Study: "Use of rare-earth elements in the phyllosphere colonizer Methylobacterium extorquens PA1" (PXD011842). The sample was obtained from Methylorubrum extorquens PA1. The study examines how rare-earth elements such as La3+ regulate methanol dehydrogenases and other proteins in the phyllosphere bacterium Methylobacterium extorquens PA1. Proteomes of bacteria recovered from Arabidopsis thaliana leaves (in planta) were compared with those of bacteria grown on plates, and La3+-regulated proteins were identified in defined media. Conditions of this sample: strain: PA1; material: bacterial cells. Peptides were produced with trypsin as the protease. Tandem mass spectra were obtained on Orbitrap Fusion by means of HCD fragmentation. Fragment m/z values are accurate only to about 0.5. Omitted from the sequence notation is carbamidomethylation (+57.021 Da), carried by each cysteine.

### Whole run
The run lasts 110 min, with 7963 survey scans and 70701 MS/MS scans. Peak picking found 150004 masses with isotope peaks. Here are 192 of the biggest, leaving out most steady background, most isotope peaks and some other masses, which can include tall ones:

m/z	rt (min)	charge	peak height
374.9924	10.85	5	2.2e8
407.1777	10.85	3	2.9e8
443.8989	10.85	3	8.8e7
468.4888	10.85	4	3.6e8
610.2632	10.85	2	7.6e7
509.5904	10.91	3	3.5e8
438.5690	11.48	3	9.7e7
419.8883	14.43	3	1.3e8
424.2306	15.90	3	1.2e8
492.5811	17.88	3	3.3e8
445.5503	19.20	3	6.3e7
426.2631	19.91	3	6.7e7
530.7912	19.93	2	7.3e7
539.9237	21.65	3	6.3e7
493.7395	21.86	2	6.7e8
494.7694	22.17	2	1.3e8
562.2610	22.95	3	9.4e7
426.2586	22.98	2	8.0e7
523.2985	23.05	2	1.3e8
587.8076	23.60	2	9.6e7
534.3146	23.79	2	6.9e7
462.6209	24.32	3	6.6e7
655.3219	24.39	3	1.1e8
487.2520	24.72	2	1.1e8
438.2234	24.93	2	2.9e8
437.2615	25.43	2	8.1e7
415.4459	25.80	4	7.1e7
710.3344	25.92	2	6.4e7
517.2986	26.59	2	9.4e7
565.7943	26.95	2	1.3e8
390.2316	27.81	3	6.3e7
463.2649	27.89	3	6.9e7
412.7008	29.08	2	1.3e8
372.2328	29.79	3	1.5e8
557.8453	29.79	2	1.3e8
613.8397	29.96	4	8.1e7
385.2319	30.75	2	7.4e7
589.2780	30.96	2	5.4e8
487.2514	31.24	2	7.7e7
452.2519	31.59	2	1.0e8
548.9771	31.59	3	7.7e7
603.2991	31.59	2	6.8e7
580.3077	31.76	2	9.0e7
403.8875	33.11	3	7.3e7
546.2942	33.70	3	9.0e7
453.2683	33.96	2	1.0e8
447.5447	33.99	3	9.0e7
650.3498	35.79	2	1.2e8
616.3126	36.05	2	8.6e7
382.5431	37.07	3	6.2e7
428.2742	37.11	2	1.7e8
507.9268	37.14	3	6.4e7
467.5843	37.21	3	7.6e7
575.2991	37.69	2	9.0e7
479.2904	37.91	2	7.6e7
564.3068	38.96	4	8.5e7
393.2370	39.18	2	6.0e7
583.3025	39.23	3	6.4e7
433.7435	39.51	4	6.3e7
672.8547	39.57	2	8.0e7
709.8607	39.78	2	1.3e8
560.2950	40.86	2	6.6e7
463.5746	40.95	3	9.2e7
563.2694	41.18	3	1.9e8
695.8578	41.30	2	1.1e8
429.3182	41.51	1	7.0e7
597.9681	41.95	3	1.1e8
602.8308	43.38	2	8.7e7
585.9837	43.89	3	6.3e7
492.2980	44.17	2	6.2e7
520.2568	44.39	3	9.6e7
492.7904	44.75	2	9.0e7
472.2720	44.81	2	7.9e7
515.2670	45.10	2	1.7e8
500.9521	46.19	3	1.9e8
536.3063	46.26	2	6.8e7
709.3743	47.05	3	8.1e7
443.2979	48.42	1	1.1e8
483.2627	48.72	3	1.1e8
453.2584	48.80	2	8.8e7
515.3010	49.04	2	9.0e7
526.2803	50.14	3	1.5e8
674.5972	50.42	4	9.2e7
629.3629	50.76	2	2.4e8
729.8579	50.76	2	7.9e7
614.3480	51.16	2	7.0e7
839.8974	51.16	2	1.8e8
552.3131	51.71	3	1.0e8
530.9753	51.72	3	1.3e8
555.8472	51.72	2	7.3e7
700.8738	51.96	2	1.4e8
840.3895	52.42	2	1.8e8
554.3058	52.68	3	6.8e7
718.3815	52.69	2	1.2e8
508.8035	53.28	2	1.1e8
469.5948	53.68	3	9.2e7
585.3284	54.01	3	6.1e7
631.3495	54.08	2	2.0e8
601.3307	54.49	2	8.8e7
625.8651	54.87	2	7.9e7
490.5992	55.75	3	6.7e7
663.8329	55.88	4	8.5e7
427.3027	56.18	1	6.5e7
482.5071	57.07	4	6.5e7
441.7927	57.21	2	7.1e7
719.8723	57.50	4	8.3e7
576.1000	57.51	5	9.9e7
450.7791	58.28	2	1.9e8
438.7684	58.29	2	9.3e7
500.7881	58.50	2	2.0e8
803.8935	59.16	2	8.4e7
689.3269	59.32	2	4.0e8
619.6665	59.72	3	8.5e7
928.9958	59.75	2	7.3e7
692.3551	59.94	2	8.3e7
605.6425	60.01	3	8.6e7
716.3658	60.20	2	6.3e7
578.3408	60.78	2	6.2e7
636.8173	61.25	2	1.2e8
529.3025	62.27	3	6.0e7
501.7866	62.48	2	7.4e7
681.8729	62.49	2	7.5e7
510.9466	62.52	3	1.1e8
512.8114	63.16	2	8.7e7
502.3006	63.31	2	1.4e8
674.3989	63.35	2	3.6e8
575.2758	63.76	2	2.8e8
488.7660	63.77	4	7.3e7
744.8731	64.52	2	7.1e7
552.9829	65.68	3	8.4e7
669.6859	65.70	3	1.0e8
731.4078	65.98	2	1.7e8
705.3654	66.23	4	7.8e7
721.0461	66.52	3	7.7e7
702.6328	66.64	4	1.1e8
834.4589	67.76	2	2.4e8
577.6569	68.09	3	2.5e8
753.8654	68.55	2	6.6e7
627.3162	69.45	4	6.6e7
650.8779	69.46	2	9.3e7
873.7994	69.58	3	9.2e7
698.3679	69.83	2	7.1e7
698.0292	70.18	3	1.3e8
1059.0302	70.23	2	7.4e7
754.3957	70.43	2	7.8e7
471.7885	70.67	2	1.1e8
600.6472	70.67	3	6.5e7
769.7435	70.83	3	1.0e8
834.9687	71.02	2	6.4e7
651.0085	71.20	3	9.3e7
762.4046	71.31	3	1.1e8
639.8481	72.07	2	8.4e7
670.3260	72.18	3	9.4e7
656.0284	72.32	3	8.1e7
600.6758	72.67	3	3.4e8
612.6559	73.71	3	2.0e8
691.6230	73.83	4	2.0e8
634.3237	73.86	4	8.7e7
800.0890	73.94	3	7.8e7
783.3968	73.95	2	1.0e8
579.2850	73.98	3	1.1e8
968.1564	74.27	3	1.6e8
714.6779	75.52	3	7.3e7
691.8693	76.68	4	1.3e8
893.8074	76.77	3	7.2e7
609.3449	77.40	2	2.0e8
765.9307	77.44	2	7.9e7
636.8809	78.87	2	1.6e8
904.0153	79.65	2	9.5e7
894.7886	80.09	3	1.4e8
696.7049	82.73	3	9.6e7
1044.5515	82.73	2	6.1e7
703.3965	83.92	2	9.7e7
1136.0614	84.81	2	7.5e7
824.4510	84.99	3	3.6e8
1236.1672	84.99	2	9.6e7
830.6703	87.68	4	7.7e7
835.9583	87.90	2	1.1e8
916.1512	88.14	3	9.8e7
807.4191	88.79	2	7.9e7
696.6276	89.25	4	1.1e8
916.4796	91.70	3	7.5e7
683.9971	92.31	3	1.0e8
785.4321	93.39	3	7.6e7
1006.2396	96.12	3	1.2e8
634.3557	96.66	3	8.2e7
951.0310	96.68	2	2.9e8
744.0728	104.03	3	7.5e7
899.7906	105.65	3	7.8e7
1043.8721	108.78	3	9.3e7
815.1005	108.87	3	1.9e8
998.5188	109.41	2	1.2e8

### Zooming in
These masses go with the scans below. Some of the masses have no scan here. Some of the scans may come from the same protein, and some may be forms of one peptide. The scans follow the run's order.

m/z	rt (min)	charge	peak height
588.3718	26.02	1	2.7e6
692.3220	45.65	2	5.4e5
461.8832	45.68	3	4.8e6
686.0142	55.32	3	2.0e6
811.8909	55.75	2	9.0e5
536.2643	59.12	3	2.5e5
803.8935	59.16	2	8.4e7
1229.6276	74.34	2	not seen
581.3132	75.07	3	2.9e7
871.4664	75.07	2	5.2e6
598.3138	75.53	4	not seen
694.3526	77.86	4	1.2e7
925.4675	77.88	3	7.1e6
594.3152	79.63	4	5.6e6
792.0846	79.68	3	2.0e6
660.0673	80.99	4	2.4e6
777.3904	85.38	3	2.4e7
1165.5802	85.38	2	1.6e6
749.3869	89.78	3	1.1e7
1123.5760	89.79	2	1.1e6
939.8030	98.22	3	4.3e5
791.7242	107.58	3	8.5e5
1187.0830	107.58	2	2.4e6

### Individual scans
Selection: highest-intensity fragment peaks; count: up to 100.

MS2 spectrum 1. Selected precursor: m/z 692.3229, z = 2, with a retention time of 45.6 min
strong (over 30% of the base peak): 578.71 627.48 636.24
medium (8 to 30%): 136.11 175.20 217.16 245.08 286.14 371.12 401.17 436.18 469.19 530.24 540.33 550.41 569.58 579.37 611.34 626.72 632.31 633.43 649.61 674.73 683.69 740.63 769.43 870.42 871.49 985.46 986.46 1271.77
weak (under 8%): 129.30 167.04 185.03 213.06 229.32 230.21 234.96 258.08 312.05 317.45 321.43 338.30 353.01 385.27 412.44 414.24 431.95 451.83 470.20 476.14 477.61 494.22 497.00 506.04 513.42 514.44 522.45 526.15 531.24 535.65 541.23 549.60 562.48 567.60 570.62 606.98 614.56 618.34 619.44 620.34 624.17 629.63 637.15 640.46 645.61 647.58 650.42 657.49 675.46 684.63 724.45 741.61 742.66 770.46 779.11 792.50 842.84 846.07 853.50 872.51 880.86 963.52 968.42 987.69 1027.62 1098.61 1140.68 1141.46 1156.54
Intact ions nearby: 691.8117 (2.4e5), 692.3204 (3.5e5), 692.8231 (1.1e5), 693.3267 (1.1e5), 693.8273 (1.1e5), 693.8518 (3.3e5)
What each peak is: 636.24: y10++ | 578.71: y9++ | 632.31: y4 | 469.19: y3 | 683.69: precursor-H2O++ | 769.43: y5 | 136.11: imm(Y) | 436.18: y6++ | 175.20: y1 | 870.42: y6 | 985.46: y7 | 286.14: b3 | 371.12: a4 | 514.44: b5 | 229.32: b2 | 1098.61: y8 | 258.08: a3 | 968.42: y7-NH3 | 770.46: y5 13C | 470.20: y3 13C | 338.30: y2
Likeliest peptide: IN[+0.9840]GLDTHYMYR (98%)
Protein: CoA ester lyase (mclA, P71503, Methylorubrum extorquens)

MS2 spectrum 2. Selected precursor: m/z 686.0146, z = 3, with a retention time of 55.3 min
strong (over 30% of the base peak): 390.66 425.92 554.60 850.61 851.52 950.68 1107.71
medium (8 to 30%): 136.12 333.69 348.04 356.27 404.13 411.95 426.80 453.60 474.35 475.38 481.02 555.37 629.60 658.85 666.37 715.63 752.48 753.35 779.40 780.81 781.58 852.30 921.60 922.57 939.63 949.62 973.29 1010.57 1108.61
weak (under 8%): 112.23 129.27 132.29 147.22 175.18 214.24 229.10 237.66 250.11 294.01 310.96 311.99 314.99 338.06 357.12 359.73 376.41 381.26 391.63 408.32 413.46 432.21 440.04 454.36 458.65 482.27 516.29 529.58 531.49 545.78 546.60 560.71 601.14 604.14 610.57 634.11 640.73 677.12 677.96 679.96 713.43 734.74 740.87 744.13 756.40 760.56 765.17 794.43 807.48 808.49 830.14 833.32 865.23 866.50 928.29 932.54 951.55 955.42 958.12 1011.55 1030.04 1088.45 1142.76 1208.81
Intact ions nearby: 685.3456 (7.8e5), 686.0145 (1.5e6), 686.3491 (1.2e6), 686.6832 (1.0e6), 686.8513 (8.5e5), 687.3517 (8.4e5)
What each peak is: 554.60: y10++ or y4 | 425.92: b7++ | 850.61: b7 | 390.66: b6++ | 950.68: y17++ | 851.52: b7 13C | 1107.71: y10 | 949.62: b8 | 752.48: y6 | 1108.61: y10 13C | 475.38: b8++ | 921.60: a8 | 1010.57: y9 | 333.69: b5++ | 666.37: b5 | 779.40: b6 | 753.35: y6 13C | 866.50: y7 | 1011.55: y9 13C | 760.56: y14++ | 147.22: y1 | 604.14: y11++
Likeliest peptide: [+43.0058]-LHRSELAVPGSNPTFMEK (80%)
Protein: CoA ester lyase (mclA, P71503, Methylorubrum extorquens), if the peptide is right

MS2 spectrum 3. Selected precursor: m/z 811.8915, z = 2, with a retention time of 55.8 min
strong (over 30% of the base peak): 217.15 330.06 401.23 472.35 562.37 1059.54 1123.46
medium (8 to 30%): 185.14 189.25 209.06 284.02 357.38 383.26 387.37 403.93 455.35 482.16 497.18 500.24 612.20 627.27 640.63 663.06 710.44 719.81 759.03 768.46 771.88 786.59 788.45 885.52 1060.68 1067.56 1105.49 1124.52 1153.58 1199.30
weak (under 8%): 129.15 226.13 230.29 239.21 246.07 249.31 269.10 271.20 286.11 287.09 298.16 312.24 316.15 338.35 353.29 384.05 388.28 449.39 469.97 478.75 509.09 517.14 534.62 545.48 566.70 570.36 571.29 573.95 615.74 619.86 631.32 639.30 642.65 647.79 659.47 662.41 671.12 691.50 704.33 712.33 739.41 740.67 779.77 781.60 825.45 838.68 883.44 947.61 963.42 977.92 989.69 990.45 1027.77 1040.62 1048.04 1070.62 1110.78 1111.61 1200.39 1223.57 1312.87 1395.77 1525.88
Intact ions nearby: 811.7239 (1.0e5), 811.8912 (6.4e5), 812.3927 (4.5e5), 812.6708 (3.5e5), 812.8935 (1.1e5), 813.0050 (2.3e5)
What each peak is: 1123.46: y10 | 401.23: b4 | 562.37: y10++ | 330.06: b3 | 472.35: a5 | 217.15: b2 | 1124.52: y10 13C | 383.26: b4-H2O | 768.46: y6 | 612.20: y11++ | 482.16: b5-H2O | 500.24: b5 | 189.25: a2 | 1105.49: y10-H2O | 570.36: y4 | 671.12: y5 | 129.15: y1-H2O | 312.24: b3-H2O
Likeliest peptide: SELAVPGSNPTFM[+15.9949]EK (99%)
Protein: CoA ester lyase (mclA, P71503, Methylorubrum extorquens)

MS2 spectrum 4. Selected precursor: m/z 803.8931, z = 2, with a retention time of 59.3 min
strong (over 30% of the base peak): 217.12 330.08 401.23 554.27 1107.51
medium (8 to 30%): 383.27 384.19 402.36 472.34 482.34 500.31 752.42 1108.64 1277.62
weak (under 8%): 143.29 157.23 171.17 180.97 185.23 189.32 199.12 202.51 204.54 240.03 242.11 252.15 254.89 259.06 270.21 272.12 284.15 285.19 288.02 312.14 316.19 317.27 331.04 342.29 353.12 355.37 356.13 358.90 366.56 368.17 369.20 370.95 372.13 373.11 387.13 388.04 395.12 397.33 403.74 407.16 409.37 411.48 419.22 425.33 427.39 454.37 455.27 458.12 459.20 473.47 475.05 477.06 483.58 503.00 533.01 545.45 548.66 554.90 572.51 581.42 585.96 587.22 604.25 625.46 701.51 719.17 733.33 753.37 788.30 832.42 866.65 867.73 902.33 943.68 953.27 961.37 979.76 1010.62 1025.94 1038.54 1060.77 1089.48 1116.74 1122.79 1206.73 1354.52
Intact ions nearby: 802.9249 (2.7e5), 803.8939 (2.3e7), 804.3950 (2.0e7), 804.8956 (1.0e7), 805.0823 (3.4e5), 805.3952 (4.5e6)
Against scan 3, the neutral mass is about 16.00 Da lighter. Shared peaks include that scan's b2, b3, b4 and b5. Shifted by that mass: scan 3's y4 to 554.27, y6 to 752.42, y10 to 1107.51.
What each peak is: 1107.51: y10 | 401.23: b4 | 330.08: b3 | 554.27: y4 | 217.12: b2 | 1108.64: y10 13C | 500.31: b5 | 383.27: b4-H2O | 472.34: a5 | 482.34: b5-H2O | 402.36: b4 13C | 1277.62: y12 | 752.42: y6 | 1089.48: y10-H2O | 1206.73: y11 | 312.14: b3-H2O | 1010.62: y9 | 753.37: y6 13C | 199.12: b2-H2O
Likeliest peptide: SELAVPGSNPTFMEK (99%)
Protein: CoA ester lyase (mclA, P71503, Methylorubrum extorquens)

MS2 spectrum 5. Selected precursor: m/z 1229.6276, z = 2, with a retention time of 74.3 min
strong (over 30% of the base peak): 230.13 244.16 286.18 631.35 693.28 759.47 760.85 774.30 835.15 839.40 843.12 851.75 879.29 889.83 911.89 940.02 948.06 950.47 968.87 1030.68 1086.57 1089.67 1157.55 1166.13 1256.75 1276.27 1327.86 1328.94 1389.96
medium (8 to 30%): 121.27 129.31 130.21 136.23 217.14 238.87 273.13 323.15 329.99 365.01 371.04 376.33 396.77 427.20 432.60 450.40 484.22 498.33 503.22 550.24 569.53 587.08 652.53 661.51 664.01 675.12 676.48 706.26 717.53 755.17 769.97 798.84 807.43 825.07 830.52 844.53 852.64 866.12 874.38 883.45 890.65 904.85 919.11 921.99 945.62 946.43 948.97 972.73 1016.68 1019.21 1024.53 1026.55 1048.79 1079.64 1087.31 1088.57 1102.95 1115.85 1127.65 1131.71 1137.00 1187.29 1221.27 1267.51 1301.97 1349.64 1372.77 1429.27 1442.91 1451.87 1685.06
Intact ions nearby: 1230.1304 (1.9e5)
What each peak is: 1157.55: y10 | 1327.86: y12 | 843.12: y15++ | 1256.75: y11 | 1030.68: y18++ | 1328.94: y12 13C | 631.35: y5 | 759.47: y6 | 1086.57: y9 | 286.18: b3 | 774.30: b7 | 1087.31: y19++ | 874.38: y7 | 484.22: y4-H2O | 1016.68: b9 | 1372.77: b13 | 1131.71: b10
Likeliest peptide: ADVIFLDLEDAVAPDDKEQARK (99%)
Protein: CoA ester lyase (mclA, P71503, Methylorubrum extorquens)

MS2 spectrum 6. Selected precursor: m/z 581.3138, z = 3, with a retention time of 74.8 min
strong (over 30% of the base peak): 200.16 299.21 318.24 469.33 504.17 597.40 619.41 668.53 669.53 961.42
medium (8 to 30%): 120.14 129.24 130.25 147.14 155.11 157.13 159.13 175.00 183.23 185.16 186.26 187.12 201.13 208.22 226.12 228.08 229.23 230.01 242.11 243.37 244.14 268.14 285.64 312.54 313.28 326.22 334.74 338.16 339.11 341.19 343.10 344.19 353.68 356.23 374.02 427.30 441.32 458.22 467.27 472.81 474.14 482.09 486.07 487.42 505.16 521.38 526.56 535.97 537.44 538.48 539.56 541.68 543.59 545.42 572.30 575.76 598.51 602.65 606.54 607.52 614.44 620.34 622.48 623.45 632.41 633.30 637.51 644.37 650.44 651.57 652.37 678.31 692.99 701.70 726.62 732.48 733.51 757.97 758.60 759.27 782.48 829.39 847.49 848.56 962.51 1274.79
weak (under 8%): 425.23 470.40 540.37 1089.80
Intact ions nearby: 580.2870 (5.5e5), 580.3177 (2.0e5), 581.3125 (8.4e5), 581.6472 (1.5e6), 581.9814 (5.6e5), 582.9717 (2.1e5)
What each peak is: 668.53: b6 | 961.42: y8 | 504.17: y4 | 299.21: b5++ | 669.53: b6 13C | 619.41: y5 | 318.24: y3 | 469.33: b4 | 597.40: b5 | 962.51: y8 13C | 732.48: y6 | 847.49: y7 | 159.13: imm(W) | 637.51: y11++ | 356.23: b3 | 848.56: y7 13C | 650.44: b6-H2O | 147.14: y1 | 334.74: b6++ | 470.40: b4 13C
Likeliest peptide: KNIIQALNDLDWGNK (99%)
Protein: CoA ester lyase (mclA, P71503, Methylorubrum extorquens)

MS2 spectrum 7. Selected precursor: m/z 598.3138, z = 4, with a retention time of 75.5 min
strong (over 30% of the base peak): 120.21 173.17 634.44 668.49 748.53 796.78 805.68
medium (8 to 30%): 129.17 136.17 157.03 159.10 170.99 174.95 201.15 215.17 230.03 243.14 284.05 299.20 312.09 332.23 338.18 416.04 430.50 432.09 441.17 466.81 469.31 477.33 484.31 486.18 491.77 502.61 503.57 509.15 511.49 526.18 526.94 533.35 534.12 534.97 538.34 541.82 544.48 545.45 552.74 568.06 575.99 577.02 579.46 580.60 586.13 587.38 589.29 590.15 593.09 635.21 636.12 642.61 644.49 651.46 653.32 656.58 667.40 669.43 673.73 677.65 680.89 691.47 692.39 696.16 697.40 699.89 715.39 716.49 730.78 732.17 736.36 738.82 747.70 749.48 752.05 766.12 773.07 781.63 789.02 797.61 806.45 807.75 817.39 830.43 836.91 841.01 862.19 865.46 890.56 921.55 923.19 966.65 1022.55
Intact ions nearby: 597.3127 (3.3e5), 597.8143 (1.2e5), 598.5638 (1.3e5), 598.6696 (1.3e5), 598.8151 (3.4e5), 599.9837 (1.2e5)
Relative to scan 6, the neutral mass is about 648.31 Da heavier. Recurring here: scan 6's b4 and b6. Moved by the same mass: scan 6's y3 to 966.65 (y8 here).
What each peak is: 805.68: y13++ | 668.49: b6 | 634.44: y10++ | 748.53: y12++ | 159.10: imm(W) | 469.31: b4 | 667.40: y5 | 669.43: b6 13C | 174.95: y1 | 966.65: y8 | 215.17: a2 | 243.14: b2 | 781.63: b7
Likeliest peptide: KNIIQALNDLDWGNKTMM[+15.9949]IR (60%); or KNIIQALNDLDWGNKTM[+15.9949]MIR (40%)
The fragments leave the site open.
Protein: CoA ester lyase (mclA, P71503, Methylorubrum extorquens)

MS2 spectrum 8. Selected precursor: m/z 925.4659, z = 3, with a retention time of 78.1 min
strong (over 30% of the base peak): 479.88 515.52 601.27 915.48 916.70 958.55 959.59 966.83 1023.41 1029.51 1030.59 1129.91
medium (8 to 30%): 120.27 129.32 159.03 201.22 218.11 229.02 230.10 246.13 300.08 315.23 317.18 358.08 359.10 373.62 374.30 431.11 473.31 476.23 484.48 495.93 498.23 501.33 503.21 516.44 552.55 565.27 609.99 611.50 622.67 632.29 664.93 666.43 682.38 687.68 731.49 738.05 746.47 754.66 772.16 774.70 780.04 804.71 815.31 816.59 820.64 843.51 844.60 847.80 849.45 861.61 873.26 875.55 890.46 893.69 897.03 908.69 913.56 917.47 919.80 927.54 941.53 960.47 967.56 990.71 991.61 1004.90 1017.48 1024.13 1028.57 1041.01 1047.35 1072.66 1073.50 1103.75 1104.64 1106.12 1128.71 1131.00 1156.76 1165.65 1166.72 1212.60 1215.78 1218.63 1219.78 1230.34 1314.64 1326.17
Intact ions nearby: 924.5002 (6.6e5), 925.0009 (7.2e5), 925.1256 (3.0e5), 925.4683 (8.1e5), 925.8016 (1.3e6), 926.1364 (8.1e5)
What each peak is: 958.55: y8 | 1029.51: y9 | 515.52: y9++ | 479.88: y8++ | 959.59: y8 13C | 1023.41: y18++ | 966.83: y17++ | 1129.91: y20++ | 1030.59: y9 13C | 1165.65: y21++ | 919.80: precursor-H2O+++ | 1128.71: y10 | 1072.66: y19++ or b21++ | 1103.75: b11 | 495.93: b10++ | 230.10: b3 | 746.47: y6 | 990.71: b10 | 159.03: b2 | 246.13: y2 | 374.30: y3 | 120.27: imm(F) | 941.53: y8-NH3 | 503.21: y4 | 1218.63: b12 | 609.99: b12++ | 991.61: b10 13C | 317.18: b4 | 666.43: b13++ | 861.61: y7 | 1104.64: b11 13C | 498.23: b6-H2O | 1314.64: y12
Likeliest peptide: SAASKADVIFLDLEDAVAPDDKEQAR (99%)
Protein: CoA ester lyase (mclA, P71503, Methylorubrum extorquens)

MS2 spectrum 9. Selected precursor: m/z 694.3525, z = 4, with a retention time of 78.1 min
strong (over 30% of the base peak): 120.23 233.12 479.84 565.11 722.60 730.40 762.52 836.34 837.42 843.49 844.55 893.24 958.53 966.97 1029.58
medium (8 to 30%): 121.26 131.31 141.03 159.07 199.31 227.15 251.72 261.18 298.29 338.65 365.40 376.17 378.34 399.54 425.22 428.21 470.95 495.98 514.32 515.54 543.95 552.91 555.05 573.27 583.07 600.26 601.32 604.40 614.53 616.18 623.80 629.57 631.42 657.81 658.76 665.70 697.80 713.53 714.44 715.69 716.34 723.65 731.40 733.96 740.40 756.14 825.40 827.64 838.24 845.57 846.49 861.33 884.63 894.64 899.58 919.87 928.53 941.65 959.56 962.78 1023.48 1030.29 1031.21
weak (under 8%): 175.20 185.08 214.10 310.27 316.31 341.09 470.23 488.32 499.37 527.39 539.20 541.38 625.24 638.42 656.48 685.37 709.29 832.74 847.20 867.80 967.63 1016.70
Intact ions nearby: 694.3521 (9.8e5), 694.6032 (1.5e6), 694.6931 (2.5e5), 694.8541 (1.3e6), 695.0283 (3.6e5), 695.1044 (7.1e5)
The same neutral mass as scan 8, at another charge and at about the same time. Shared peaks include that scan's b2, b10++, y7, y8, y8++, y9 and y17++.
What each peak is: 893.24: y16++ | 120.23: imm(F) | 843.49: b9 | 836.34: y15++ | 958.53: y8 | 479.84: y8++ | 730.40: b8 | 844.55: b9 13C | 1029.58: y9 | 966.97: y17++ | 565.11: y10++ | 722.60: y13++ | 959.56: y8 13C | 631.42: y5 | 495.98: b10++ | 861.33: y7 | 731.40: b8 13C | 159.07: b2 | 488.32: a6 | 499.37: b6-NH3 | 175.20: y1
Likeliest peptide: SAASKADVIFLDLEDAVAPDDKEQAR (99%)
Protein: CoA ester lyase (mclA, P71503, Methylorubrum extorquens)

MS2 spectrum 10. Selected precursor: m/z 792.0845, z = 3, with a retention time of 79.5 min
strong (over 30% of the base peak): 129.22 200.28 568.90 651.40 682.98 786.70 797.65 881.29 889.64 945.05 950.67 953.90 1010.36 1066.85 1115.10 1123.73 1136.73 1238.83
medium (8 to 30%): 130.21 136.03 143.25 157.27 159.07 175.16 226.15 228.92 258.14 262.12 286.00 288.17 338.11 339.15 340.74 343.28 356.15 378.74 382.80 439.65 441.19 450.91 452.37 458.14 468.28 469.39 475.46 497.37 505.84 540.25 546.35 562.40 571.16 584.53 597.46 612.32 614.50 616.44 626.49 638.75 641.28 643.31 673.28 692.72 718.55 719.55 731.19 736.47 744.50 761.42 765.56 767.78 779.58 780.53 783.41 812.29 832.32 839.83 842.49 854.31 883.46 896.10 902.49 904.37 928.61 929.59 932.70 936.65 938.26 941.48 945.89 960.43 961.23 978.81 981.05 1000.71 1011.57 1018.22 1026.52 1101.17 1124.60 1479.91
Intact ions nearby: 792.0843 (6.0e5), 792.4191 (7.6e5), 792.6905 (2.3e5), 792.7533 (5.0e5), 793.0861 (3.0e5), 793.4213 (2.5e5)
Relative to scan 6, this peptide measures about 632.31 Da heavier. Recurring here: that scan's b3 and b5. Moved by the same mass, divided by the ion's charge: that scan's y1 to 779.58 (y6 here), y3 to 950.67 (y8 here), y4 to 1136.73 (y9 here), y7 to 1479.91 (y12 here), y11++ to 953.90 (y16++ here).
What each peak is: 568.90: y9++ | 1010.36: y17++ | 1123.73: b10 or y19++ | 1238.83: b11 | 1066.85: y18++ | 953.90: y16++ | 889.64: y15++ | 651.40: y5 | 682.98: y11++ | 950.67: y8 | 1136.73: y9 | 797.65: y13++ | 175.16: y1 | 978.81: b17++ | 356.15: b3 | 159.07: imm(W) | 626.49: y10++ | 597.46: b5 | 452.37: b4-NH3 | 505.84: b9++ | 854.31: y14++ or b15-NH3++ | 1479.91: y12 | 562.40: b10++ | 779.58: y6 | 288.17: y2
Likeliest peptide: KNIIQALNDLDWGNKTMMIR (99%)
Protein: CoA ester lyase (mclA, P71503, Methylorubrum extorquens)

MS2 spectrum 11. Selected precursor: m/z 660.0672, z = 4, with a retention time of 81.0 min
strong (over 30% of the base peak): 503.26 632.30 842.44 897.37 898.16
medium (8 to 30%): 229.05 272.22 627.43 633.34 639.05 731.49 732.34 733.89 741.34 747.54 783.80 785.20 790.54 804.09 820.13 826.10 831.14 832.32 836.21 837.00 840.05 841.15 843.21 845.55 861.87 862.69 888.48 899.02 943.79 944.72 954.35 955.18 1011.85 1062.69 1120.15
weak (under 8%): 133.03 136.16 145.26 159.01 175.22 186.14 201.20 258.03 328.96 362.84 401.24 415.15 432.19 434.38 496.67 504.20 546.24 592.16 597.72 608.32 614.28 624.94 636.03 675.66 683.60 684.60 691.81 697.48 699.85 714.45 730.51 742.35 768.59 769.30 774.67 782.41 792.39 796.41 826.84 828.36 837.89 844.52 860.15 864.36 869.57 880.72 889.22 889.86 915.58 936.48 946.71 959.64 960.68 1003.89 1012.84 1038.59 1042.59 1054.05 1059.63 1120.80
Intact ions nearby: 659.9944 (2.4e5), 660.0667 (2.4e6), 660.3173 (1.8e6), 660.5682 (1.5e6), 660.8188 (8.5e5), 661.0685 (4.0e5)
Compared with scan 1, the neutral mass is about 1253.61 Da heavier. Recurring here: that scan's b2 and y1. Shifted by that mass, divided by the ion's charge: that scan's y6++ to 1062.69 (y17++ here).
What each peak is: 842.44: y21+++ | 632.30: y5 | 897.37: b15++ | 503.26: y4 | 954.35: b16++ | 804.09: y20+++ | 731.49: y6 | 831.14: b14-H2O++ | 633.34: y5 13C | 888.48: b15-H2O++ | 943.79: y15++ | 272.22: y2 | 1011.85: y16++ | 1062.69: y17++ | 861.87: y14++ | 229.05: b2 | 1120.15: y18++ | 790.54: b13++ | 840.05: b14++ | 432.19: y3 | 844.52: y7 | 614.28: y5-H2O | 504.20: y4 13C | 796.41: y13++ | 915.58: b8 | 201.20: a2 | 175.22: y1 | 136.16: imm(Y)
Likeliest peptide: IN[+0.9840]GLDTHYMYRDVVDIVEACPR (98%)
Protein: CoA ester lyase (mclA, P71503, Methylorubrum extorquens)

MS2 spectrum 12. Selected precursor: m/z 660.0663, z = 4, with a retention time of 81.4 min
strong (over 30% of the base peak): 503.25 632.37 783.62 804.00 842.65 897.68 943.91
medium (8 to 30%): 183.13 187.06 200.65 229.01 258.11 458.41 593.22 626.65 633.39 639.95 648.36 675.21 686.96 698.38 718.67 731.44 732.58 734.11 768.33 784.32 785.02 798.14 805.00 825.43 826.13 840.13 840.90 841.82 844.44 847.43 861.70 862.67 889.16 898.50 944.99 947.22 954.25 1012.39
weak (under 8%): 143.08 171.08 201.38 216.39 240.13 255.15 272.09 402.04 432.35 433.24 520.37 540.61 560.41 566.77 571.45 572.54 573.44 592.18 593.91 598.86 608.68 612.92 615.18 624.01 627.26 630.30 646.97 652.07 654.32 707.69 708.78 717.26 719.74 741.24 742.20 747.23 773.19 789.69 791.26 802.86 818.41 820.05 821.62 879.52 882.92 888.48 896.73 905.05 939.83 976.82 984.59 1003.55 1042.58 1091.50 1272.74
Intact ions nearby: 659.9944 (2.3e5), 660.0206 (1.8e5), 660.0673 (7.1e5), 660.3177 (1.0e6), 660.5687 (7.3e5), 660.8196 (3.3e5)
Same precursor as scan 11 and at about the same time. Shared peaks include that scan's y2, y3, y4, y5, y6, y7, y15++ and y20+++.
What each peak is: 897.68: b15++ | 632.37: y5 | 804.00: y20+++ | 503.25: y4 | 943.91: y15++ | 954.25: b16++ | 633.39: y5 13C | 731.44: y6 | 840.13: b14++ | 844.44: y7 | 1012.39: y16++ | 458.41: b8++ | 732.58: y6 13C | 258.11: a3 | 229.01: b2 | 785.02: y19+++ | 272.09: y2 | 432.35: y3 | 255.15: y2-NH3 | 1272.74: y11
Likeliest peptide: IN[+0.9840]GLDTHYMYRDVVDIVEACPR (90%)
Protein: CoA ester lyase (mclA, P71503, Methylorubrum extorquens)

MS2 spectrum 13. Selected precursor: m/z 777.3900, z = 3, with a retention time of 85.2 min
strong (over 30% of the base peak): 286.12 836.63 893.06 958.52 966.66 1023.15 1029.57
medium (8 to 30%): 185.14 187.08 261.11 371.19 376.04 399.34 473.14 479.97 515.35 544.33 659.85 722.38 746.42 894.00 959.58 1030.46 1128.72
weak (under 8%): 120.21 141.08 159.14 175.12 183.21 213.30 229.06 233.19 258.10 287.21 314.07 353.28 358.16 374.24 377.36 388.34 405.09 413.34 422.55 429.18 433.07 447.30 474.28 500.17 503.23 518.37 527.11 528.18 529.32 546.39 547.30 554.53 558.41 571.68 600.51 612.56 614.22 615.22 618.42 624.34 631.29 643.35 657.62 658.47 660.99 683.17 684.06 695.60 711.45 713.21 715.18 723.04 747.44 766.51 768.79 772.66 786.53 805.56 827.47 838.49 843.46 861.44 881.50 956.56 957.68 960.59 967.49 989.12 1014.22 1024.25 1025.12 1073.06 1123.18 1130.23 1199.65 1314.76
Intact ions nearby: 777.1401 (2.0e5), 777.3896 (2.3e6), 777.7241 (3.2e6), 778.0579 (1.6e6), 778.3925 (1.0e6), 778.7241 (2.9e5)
Relative to scan 5, the neutral mass is about 128.09 Da lighter. The peaks in common include that scan's b3. Moved by the same mass: that scan's y5 to 503.23 (y4 here), y7 to 746.42 (y6 here), y9 to 958.52 (y8 here), y10 to 1029.57 (y9 here), y11 to 1128.72 (y10 here).
What each peak is: 966.66: y17++ | 286.12: b3 | 958.52: y8 | 836.63: y15++ | 893.06: y16++ | 1029.57: y9 | 1023.15: y18++ | 959.58: y8 13C | 187.08: b2 | 1030.46: y9 13C | 479.97: y8++ | 515.35: y9++ | 1128.72: y10 | 371.19: y10-H2O+++ or a4 | 399.34: b4 | 746.42: y6 | 722.38: y13++ | 546.39: b5 | 600.51: y11++ | 1314.76: y12 | 1199.65: y11 | 503.23: y4 | 843.46: y7-H2O | 861.44: y7 | 120.21: imm(F) | 374.24: y3 | 747.44: y6 13C | 547.30: b5 13C | 1130.23: y20++ | 159.14: a2 | 175.12: y1
Likeliest peptide: ADVIFLDLEDAVAPDDKEQAR (99%)
Protein: CoA ester lyase (mclA, P71503, Methylorubrum extorquens)

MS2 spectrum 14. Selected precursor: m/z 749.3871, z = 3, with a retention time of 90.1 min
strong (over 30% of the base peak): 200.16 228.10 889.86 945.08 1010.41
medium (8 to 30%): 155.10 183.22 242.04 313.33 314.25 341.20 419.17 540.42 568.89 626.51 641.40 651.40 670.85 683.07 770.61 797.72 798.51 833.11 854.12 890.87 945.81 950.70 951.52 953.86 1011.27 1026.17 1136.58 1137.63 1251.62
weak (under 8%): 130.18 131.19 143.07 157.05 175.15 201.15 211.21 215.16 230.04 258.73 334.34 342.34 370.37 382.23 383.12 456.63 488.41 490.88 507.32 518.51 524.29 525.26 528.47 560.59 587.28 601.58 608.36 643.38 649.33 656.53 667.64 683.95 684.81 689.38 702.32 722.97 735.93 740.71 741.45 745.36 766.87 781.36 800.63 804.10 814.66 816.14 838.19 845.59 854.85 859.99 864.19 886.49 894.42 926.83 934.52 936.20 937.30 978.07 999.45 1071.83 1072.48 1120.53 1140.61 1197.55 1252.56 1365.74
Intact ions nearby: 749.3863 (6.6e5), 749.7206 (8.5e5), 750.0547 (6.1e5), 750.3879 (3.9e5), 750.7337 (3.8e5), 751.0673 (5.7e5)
Compared with scan 10, the neutral mass is about 128.09 Da lighter. The peaks in common include that scan's y9, y9++, y10++, y11++, y13++, y15++, y16++ and y17++. Moved by the same mass: scan 10's b3 to 228.10 (b2 here).
What each peak is: 200.16: a2 | 889.86: y15++ | 228.10: b2 | 1010.41: y17++ | 953.86: y16++ | 797.72: y13++ | 854.12: y14++ | 683.07: y11++ | 950.70: y8 | 651.40: y5 | 341.20: b3 | 626.51: y10++ | 951.52: y8 13C | 313.33: a3 | 568.89: y9++ | 1251.62: y10 | 540.42: b5 | 1136.58: y9 | 419.17: y3 | 1252.56: y10 13C | 175.15: y1
Likeliest peptide: NIIQALNDLDWGNKTMMIR (99%)
Protein: CoA ester lyase (mclA, P71503, Methylorubrum extorquens)

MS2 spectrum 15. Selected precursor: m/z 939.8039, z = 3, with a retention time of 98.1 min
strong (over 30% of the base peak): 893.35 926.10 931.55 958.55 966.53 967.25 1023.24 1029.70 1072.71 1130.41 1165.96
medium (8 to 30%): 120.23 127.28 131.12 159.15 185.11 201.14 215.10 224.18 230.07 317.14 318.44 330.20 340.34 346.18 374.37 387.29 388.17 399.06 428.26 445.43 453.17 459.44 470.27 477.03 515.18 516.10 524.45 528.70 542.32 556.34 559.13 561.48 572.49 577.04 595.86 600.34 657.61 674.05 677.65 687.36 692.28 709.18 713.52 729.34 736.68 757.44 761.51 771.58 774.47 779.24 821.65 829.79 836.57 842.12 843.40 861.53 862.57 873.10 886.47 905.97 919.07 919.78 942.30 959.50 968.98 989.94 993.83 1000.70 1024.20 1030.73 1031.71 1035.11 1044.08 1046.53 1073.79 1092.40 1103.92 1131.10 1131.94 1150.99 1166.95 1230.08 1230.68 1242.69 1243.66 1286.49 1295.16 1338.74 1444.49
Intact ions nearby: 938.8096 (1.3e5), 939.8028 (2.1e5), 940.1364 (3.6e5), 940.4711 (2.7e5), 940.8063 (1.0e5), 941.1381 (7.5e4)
Compared with scan 9, the neutral mass is about 43.01 Da heavier. Recurring here: scan 9's b2, y7, y8, y9, y16++ and y17++. Moved by the same mass: scan 9's b9 to 886.47.
What each peak is: 1130.41: y20++ | 1165.96: y21++ | 1023.24: y18++ | 1029.70: y9 | 966.53: y17++ | 958.55: y8 | 1072.71: y19++ | 893.35: y16++ | 959.50: y8 13C | 779.24: y14++ | 159.15: b2 | 230.07: b3 | 1030.73: y9 13C | 374.37: y3 | 387.29: b8++ | 861.53: y7 | 1243.66: b12-H2O | 542.32: b6-NH3 | 836.57: y15++ or b16-H2O++ | 131.12: a2 | 317.14: b4 | 120.23: imm(F) | 886.47: b9 | 470.27: b5-H2O
Likeliest peptide: SAASK[+43.0058]ADVIFLDLEDAVAPDDKEQAR (90%)
Protein: CoA ester lyase (mclA, P71503, Methylorubrum extorquens)

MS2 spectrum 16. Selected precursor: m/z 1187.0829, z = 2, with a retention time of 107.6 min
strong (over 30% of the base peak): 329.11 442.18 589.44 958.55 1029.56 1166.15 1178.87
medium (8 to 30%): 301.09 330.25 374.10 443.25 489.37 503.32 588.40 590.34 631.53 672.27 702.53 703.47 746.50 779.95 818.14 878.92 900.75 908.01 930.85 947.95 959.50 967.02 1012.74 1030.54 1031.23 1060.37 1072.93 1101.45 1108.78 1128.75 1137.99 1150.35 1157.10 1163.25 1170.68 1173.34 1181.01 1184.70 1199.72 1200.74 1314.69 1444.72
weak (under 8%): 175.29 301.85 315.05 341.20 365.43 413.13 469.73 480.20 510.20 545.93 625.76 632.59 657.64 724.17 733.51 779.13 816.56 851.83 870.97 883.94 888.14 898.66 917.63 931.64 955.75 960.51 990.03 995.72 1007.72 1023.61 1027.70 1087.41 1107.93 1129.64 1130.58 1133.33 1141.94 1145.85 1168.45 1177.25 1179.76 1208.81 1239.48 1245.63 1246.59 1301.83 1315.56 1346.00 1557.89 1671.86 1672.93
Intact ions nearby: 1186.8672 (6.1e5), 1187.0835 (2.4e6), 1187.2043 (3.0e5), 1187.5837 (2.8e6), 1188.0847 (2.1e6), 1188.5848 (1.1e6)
Relative to scan 13, the neutral mass is about 43.00 Da heavier. Shared peaks include that scan's y3, y4, y6, y8, y9, y10, y11 and y12. Shifted by that mass: that scan's b3 to 329.11, b4 to 442.18, b5 to 589.44.
What each peak is: 442.18: b4 | 329.11: b3 | 589.44: b5 | 958.55: y8 | 1029.56: y9 | 1030.54: y9 13C | 301.09: a3 | 959.50: y8 13C | 702.53: b6 | 443.25: b4 13C | 590.34: b5 13C | 1072.93: y19++ | 631.53: y5 | 1199.72: y11 | 1128.75: y10 | 746.50: y6 | 930.85: b8 | 703.47: b6 13C | 374.10: y3 | 503.32: y4 | 1314.69: y12 | 1200.74: y11 13C | 1672.93: y15 13C | 1129.64: y10 13C | 1671.86: y15 | 632.59: y5 13C | 1245.63: b11 | 175.29: y1 | 1246.59: b11 13C | 779.13: y14++ | 1315.56: y12 13C
Likeliest peptide: [+43.0058]-ADVIFLDLEDAVAPDDKEQAR (90%)
Protein: CoA ester lyase (mclA, P71503, Methylorubrum extorquens)

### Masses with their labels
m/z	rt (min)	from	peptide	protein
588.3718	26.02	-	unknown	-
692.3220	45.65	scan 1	IN[+0.9840]GLDTHYMYR	mclA
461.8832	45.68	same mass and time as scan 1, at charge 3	IN[+0.9840]GLDTHYMYR	mclA
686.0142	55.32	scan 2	[+43.0058]-LHRSELAVPGSNPTFMEK (uncertain)	mclA, if the peptide is right
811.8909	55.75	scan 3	SELAVPGSNPTFM[+15.9949]EK	mclA
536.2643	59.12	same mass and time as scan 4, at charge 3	SELAVPGSNPTFMEK	mclA
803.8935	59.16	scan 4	SELAVPGSNPTFMEK	mclA
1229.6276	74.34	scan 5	ADVIFLDLEDAVAPDDKEQARK	mclA
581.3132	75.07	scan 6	KNIIQALNDLDWGNK	mclA
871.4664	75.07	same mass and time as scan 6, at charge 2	KNIIQALNDLDWGNK	mclA
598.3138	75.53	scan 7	KNIIQALNDLDWGNKTMM[+15.9949]IR (site uncertain)	mclA
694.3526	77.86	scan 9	SAASKADVIFLDLEDAVAPDDKEQAR	mclA
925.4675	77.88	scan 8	SAASKADVIFLDLEDAVAPDDKEQAR	mclA
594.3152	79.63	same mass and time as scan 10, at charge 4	KNIIQALNDLDWGNKTMMIR	mclA
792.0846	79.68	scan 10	KNIIQALNDLDWGNKTMMIR	mclA
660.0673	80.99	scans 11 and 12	IN[+0.9840]GLDTHYMYRDVVDIVEACPR	mclA
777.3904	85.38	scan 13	ADVIFLDLEDAVAPDDKEQAR	mclA
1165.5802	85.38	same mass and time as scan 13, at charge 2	ADVIFLDLEDAVAPDDKEQAR	mclA
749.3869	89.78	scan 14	NIIQALNDLDWGNKTMMIR	mclA
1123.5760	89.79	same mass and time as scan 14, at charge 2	NIIQALNDLDWGNKTMMIR	mclA
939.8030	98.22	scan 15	SAASK[+43.0058]ADVIFLDLEDAVAPDDKEQAR	mclA
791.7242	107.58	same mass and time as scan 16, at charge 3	[+43.0058]-ADVIFLDLEDAVAPDDKEQAR	mclA
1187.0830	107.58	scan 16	[+43.0058]-ADVIFLDLEDAVAPDDKEQAR	mclA

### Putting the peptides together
- Scans 1, 3, 4, 5, 6, 7, 8, 9, 10, 11, 12, 13, 14, 15 and 16: 9 peptides of CoA ester lyase (mclA, P71503, Methylorubrum extorquens). These scans cover residues 16-98 of its 324 residues. Scan 2 may belong here too.